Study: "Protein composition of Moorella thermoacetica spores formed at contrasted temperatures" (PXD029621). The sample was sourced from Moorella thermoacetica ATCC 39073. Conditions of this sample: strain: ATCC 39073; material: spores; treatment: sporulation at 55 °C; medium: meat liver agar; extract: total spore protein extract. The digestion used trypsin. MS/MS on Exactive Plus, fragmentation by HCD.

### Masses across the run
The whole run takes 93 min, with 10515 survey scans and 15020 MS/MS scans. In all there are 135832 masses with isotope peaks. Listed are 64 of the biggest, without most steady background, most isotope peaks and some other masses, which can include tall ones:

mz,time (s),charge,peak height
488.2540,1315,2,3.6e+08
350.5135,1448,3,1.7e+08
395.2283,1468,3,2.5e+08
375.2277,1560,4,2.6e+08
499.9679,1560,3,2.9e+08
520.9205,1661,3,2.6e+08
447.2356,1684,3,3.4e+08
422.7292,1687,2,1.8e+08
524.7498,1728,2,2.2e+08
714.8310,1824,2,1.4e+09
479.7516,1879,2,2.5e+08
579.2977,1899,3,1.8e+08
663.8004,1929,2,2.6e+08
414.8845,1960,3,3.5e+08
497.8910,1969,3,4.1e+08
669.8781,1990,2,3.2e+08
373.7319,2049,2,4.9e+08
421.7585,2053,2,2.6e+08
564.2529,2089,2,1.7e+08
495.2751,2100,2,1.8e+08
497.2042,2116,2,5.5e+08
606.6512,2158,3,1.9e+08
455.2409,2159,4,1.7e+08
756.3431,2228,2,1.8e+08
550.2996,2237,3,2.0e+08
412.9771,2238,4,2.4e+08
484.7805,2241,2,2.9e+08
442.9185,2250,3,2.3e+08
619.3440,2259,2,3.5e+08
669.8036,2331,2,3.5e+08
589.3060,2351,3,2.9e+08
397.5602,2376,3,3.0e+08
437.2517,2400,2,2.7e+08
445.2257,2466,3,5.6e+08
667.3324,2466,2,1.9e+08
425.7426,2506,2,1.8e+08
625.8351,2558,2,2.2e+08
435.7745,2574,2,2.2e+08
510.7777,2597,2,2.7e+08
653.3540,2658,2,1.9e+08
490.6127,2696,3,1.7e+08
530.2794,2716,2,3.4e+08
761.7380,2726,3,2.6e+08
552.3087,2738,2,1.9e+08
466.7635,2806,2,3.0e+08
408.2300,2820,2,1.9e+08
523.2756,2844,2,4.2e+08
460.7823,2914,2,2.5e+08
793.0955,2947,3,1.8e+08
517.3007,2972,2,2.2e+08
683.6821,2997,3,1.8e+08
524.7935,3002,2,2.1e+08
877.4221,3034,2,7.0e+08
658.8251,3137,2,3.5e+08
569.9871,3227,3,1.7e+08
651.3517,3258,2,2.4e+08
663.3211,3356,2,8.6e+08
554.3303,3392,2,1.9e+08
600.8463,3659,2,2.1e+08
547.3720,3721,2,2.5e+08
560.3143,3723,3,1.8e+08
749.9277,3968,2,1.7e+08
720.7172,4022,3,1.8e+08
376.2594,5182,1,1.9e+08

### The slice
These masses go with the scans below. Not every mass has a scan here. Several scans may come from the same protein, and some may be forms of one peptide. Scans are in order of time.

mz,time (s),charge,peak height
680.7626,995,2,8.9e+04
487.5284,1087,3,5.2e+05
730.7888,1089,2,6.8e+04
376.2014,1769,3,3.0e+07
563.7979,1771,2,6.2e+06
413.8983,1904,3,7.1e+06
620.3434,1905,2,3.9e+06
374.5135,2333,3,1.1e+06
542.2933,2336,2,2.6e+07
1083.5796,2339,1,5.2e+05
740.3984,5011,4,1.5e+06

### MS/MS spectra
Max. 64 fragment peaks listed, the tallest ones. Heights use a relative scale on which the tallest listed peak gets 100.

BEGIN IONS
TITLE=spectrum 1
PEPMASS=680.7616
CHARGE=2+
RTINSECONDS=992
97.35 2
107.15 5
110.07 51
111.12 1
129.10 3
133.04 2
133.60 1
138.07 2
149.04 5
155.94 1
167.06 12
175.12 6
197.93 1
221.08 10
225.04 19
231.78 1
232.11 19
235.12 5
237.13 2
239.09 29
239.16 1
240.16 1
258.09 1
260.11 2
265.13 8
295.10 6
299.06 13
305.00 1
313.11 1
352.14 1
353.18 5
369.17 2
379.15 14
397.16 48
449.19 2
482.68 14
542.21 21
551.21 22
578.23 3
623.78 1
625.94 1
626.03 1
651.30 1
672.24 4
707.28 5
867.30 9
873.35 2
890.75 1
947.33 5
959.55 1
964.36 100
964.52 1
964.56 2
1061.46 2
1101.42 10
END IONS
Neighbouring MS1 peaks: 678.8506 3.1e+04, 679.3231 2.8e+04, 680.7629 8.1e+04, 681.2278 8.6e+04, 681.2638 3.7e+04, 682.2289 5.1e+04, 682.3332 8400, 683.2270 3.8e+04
Sequence: C[Carbamidomethyl]VHPC[Carbamidomethyl]EENC[Carbamidomethyl]R
Estimated probability: 99%
From: NADP(+)-dependent formate dehydrogenase subunit beta (fdhB, P77907)
Annotation: y_1 = 175.12; y_3 = 449.19; y_4 = 578.23; y_5 = 707.28; y_6 = 867.30; y_7 = 964.36; y_7++ = 482.68; y_8 = 1101.42; y_8++ = 551.21; b_2 = 260.11; b_3 = 397.16; y_7-NH3 = 947.33; y_8-H2O++ = 542.21; b_3-H2O = 379.15; a_1 = 133.04; a_2 = 232.11; a_3 = 369.17; int(HP) = 235.12; int(VH) = 237.13; int(PC[Carbamidomethyl]) = 258.09; imm H = 110.07

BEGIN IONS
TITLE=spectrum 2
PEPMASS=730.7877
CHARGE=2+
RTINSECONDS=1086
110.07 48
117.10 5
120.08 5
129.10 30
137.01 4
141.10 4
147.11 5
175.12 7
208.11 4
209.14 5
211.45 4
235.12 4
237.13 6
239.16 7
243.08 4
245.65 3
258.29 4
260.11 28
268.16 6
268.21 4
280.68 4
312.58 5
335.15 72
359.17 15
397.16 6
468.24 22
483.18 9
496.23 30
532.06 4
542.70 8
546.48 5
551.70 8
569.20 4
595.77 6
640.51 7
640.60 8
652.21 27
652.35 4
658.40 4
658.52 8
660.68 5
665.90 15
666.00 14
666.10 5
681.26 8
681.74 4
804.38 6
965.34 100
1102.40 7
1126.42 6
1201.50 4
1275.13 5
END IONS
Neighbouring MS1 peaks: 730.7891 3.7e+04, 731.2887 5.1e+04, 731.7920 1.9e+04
Sequence: VC[Carbamidomethyl]VHPC[Carbamidomethyl]EEN[Deamidated]C[Carbamidomethyl]R
Estimated probability: 99%
From: NADP(+)-dependent formate dehydrogenase subunit beta (fdhB, P77907)
Annotation: y_1 = 175.12; y_2 = 335.15; y_7 = 965.34; y_7++ = 483.18; y_8 = 1102.40; y_8++ = 551.70; y_10++ = 681.26; b_2 = 260.11; b_3 = 359.17; b_4 = 496.23; b_9 = 1126.42; y_8-H2O++ = 542.70; a_4 = 468.24; int(VH-CO) = 209.14; int(HP) = 235.12; int(VH) = 237.13; int(C[Carbamidomethyl]VH) = 397.16; imm H = 110.07

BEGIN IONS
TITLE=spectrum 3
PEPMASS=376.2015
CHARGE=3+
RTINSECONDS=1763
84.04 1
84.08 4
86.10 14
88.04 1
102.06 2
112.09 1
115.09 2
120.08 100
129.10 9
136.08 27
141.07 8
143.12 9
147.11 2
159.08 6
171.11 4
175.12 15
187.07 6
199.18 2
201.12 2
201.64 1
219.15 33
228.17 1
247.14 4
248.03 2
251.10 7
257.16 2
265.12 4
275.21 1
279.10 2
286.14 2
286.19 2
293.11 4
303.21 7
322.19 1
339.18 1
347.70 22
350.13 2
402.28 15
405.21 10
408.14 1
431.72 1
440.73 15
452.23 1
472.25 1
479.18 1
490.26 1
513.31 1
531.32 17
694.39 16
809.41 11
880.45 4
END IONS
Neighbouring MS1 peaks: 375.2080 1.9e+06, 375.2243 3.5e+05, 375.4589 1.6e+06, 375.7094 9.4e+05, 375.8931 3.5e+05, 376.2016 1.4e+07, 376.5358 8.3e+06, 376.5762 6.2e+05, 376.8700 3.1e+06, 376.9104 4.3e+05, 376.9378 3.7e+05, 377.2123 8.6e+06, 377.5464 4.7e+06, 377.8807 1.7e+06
Sequence: FVADYEVKR
Estimated probability: 99%
From: NADP(+)-dependent formate dehydrogenase subunit beta (fdhB, P77907)
Annotation: y_1 = 175.12; y_2 = 303.21; y_3 = 402.28; y_3++ = 201.64; y_4 = 531.32; y_5 = 694.39; y_5++ = 347.70; y_6 = 809.41; y_6++ = 405.21; y_7 = 880.45; y_7++ = 440.73; y_8++ = 490.26; b_2 = 247.14; y_2-NH3 = 286.19; y_4-H2O = 513.31; y_4-H2O++ = 257.16; y_5-NH3++ = 339.18; y_7-H2O++ = 431.72; a_2 = 219.15; int(VA-CO) = 143.12; int(AD-CO) = 159.08; int(VA) = 171.11; int(AD) = 187.07; int(VK) = 228.17; int(DY-CO) = 251.10; int(YE-CO) = 265.12; int(DY) = 279.10; int(VAD) = 286.14; int(YE) = 293.11; int(ADY) = 350.13; int(DYE) = 408.14; int(ADYE) = 479.18; imm E-H2O = 84.04; imm K-NH3 = 84.08; imm D = 88.04; imm E = 102.06; imm R-NH3 = 112.09; imm F = 120.08; imm Y = 136.08

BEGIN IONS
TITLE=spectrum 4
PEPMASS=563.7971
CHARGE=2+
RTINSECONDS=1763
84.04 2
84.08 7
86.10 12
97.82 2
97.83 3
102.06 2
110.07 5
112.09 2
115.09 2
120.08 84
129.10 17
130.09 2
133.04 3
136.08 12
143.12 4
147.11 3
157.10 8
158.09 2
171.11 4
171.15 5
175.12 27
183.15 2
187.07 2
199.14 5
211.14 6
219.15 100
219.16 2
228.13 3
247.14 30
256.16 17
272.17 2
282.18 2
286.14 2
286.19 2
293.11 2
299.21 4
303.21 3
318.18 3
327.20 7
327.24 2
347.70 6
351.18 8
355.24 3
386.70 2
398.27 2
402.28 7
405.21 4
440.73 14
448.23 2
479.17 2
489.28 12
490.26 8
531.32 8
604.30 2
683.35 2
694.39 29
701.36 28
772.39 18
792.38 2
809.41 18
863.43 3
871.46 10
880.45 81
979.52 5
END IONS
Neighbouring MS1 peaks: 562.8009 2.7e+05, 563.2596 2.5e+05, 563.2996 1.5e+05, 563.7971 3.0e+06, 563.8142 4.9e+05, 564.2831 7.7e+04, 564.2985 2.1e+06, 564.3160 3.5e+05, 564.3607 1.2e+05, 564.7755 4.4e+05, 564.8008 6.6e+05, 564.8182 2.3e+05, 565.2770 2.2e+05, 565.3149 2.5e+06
The same neutral mass as scan 3, in a different charge state and at about the same time. Recurring here: scan 3's y_4, y_5, y_5++, y_6, y_6++, y_7, y_7++ and y_8++.
Sequence: FVADYEVKR
Estimated probability: 99%
From: NADP(+)-dependent formate dehydrogenase subunit beta (fdhB, P77907)
Annotation: y_1 = 175.12; y_2 = 303.21; y_3 = 402.28; y_4 = 531.32; y_5 = 694.39; y_5++ = 347.70; y_6 = 809.41; y_6++ = 405.21; y_7 = 880.45; y_7++ = 440.73; y_8 = 979.52; y_8++ = 490.26; b_2 = 247.14; b_3 = 318.18; y_1-NH3 = 158.09; y_2-NH3 = 286.19; y_6-NH3 = 792.38; y_7-NH3 = 863.43; a_2 = 219.15; int(VA-CO) = 143.12; int(VA) = 171.11; int(AD) = 187.07; int(VAD) = 286.14; int(YE) = 293.11; int(ADYE) = 479.17; imm E-H2O = 84.04; imm K-NH3 = 84.08; imm E = 102.06; imm R-NH3 = 112.09; imm F = 120.08; imm Y = 136.08
Probably co-isolated: GVVVAPDAATAR/2 at m/z 563.81, with b_2 = 157.10; b_3 = 256.16; b_4 = 355.24; y_5 = 489.28; y_6 = 604.30; y_7 = 701.36; y_8 = 772.39; y_9 = 871.46

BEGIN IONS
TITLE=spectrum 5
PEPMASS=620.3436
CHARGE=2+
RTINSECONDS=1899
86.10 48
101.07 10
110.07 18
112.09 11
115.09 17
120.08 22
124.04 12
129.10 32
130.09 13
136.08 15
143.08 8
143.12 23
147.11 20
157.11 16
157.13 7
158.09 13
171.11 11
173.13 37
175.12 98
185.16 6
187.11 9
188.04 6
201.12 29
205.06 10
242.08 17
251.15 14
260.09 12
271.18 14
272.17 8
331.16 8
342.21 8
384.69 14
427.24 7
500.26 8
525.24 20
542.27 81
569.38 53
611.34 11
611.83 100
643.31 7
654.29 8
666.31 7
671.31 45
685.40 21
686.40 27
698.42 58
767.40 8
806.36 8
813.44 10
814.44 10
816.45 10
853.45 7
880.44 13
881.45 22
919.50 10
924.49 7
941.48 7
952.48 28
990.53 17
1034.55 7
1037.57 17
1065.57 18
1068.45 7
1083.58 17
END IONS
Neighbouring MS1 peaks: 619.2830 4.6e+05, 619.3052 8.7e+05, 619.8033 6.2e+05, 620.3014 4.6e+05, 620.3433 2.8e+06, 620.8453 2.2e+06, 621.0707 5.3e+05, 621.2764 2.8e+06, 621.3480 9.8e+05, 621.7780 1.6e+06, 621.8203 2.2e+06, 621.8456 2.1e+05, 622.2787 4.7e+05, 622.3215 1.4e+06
Sequence: RGNVDEPLAIR
Estimated probability: 99%
From: NADP(+)-dependent formate dehydrogenase subunit beta (fdhB, P77907)
Annotation: y_1 = 175.12; y_5 = 569.38; y_6 = 698.42; y_7 = 813.44; y_10 = 1083.58; b_4 = 427.24; b_5 = 542.27; b_6 = 671.31; b_7++ = 384.69; b_8 = 881.45; b_9 = 952.48; b_10 = 1065.57; y_1-H2O = 157.11; y_1-NH3 = 158.09; y_2-NH3 = 271.18; y_3-NH3 = 342.21; b_5-NH3 = 525.24; b_6-NH3 = 654.29; a_8 = 853.45; a_9 = 924.49; a_10 = 1037.57; precursor-H2O++ = 611.34; precursor-NH3++ = 611.83; imm L/I = 86.10; imm R-NH3 = 112.09; y_7 13C = 814.44

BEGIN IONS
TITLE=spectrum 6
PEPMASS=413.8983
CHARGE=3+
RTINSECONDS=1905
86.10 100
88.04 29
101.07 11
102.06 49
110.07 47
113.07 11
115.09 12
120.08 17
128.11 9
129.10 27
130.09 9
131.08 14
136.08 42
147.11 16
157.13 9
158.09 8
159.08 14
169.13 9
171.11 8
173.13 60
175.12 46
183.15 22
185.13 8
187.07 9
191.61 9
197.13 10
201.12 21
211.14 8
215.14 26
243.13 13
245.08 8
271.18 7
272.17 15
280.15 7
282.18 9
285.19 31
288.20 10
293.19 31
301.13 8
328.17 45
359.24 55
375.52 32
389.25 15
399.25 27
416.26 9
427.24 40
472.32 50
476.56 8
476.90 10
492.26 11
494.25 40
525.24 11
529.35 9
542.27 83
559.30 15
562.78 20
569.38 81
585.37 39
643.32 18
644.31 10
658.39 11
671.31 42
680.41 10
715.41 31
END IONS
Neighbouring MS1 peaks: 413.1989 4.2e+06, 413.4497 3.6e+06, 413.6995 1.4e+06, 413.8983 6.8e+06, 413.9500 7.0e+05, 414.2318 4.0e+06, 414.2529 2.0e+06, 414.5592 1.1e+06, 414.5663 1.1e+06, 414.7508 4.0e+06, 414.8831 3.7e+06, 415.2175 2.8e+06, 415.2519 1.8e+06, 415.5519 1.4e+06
Same neutral mass as scan 5, in a different charge state and at about the same time. The peaks in common include that scan's b_4, b_5, b_6, y_1 and y_5.
Sequence: RGNVDEPLAIR
Estimated probability: 99%
From: NADP(+)-dependent formate dehydrogenase subunit beta (fdhB, P77907)
Annotation: y_1 = 175.12; y_2 = 288.20; y_3 = 359.24; y_4 = 472.32; y_5 = 569.38; y_5++ = 285.19; b_3 = 328.17; b_4 = 427.24; b_5 = 542.27; b_6 = 671.31; y_1-NH3 = 158.09; y_2-NH3 = 271.18; y_6-H2O = 680.41; b_5-NH3 = 525.24; a_4 = 399.25; a_6 = 643.32; int(LA-CO) = 157.13; int(PL-CO) = 183.15; int(LA) = 185.13; int(PL) = 211.14; int(DE) = 245.08; int(PLA) = 282.18; imm L/I = 86.10; imm D = 88.04; imm E = 102.06
Probably co-isolated: LGELIQR/2 at m/z 414.75, with b_2 = 171.11; y_3 = 416.26; y_4 = 529.35; y_5 = 658.39; y_6 = 715.41

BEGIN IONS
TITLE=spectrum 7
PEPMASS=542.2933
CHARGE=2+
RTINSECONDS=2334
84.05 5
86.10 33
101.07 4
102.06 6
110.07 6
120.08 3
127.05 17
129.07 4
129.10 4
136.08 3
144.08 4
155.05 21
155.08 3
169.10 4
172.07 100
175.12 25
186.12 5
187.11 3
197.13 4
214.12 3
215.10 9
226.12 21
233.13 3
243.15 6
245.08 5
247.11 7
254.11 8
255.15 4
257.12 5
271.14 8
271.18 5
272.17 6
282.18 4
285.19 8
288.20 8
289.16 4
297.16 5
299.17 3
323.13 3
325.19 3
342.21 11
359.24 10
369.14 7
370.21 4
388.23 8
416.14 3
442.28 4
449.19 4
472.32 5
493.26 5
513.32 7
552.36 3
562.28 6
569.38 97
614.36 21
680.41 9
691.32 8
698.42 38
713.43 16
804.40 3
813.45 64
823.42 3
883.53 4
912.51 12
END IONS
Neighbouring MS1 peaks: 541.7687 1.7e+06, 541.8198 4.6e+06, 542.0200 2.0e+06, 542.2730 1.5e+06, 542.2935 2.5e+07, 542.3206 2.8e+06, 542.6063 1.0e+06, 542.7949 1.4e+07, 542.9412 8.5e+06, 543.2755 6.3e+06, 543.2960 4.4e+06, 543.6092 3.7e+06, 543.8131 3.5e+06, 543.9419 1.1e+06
Against scan 5, this peptide measures about 156.10 Da lighter. Shared peaks include that scan's y_1, y_5, y_6 and y_7. Shifted by that mass: scan 5's b_4 to 271.14 (b_3 here).
Sequence: GNVDEPLAIR
Estimated probability: 99%
From: NADP(+)-dependent formate dehydrogenase subunit beta (fdhB, P77907)
Annotation: y_1 = 175.12; y_2 = 288.20; y_3 = 359.24; y_4 = 472.32; y_5 = 569.38; y_5++ = 285.19; y_6 = 698.42; y_7 = 813.45; y_8 = 912.51; b_2 = 172.07; b_3 = 271.14; y_2-NH3 = 271.18; y_3-NH3 = 342.21; y_6-H2O = 680.41; b_2-NH3 = 155.05; b_3-NH3 = 254.11; b_4-NH3 = 369.14; a_2 = 144.08; a_3 = 243.15; int(NV-CO) = 186.12; int(VD-CO) = 187.11; int(NV) = 214.12; int(VD) = 215.10; int(DE) = 245.08; int(PLA) = 282.18; imm E-H2O = 84.05; imm L/I = 86.10; imm E = 102.06

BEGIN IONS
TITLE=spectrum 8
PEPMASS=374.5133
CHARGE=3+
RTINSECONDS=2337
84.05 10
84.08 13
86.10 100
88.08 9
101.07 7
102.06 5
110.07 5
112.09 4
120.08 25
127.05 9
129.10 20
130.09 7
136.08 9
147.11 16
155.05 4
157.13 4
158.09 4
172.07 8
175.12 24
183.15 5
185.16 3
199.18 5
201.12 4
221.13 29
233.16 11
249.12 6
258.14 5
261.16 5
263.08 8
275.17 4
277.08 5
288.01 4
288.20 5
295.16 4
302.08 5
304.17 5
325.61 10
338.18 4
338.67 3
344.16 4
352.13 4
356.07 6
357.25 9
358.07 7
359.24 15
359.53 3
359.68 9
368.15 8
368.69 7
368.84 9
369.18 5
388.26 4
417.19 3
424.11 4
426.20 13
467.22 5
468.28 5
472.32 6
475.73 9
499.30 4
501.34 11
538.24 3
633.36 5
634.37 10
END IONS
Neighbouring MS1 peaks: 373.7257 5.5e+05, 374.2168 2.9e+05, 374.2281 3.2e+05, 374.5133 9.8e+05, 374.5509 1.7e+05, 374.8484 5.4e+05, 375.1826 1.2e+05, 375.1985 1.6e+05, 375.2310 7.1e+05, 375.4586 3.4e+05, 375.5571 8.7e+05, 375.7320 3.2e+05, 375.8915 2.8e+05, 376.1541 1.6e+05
Against scan 7, this peptide measures about 37.95 Da heavier. Recurring here: that scan's b_2, y_1, y_2, y_3 and y_4.
Sequence: GNVDEPLAIR with a calcium ion in place of two protons (+37.947 Da); the site is not settled
Estimated probability: 90%
From: NADP(+)-dependent formate dehydrogenase subunit beta (fdhB, P77907)
Annotation: y_1 = 175.12; y_2 = 288.20; y_3 = 359.24; y_4 = 472.32; y_6++ = 368.69; y_7++ = 426.20; y_8++ = 475.73; b_2 = 172.07; y_1-NH3 = 158.09; y_6-H2O++ = 359.68; y_7-H2O++ = 417.19; y_8-NH3++ = 467.22; b_2-NH3 = 155.05; precursor-NH3+++ = 368.84; imm L/I = 86.10; imm R-NH3 = 112.09

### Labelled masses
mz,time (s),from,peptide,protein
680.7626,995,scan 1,C[Carbamidomethyl]VHPC[Carbamidomethyl]EENC[Carbamidomethyl]R,fdhB
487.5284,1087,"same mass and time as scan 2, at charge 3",VC[Carbamidomethyl]VHPC[Carbamidomethyl]EEN[Deamidated]C[Carbamidomethyl]R,fdhB
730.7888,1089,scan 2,VC[Carbamidomethyl]VHPC[Carbamidomethyl]EEN[Deamidated]C[Carbamidomethyl]R,fdhB
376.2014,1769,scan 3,FVADYEVKR,fdhB
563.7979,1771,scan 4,FVADYEVKR,fdhB
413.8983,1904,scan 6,RGNVDEPLAIR,fdhB
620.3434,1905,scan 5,RGNVDEPLAIR,fdhB
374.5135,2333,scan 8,"GNVDEPLAIR plus a calcium ion in place of two protons (+37.947 Da), site not determined",fdhB
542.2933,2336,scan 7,GNVDEPLAIR,fdhB
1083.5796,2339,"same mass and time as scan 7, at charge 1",GNVDEPLAIR,fdhB
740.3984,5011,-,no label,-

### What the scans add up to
- Scans 1, 2, 3, 4, 5, 6, 7 and 8: 5 peptides of NADP(+)-dependent formate dehydrogenase subunit beta (fdhB, P77907). These scans cover residues 239-260 and 265-273 of its 707 residues.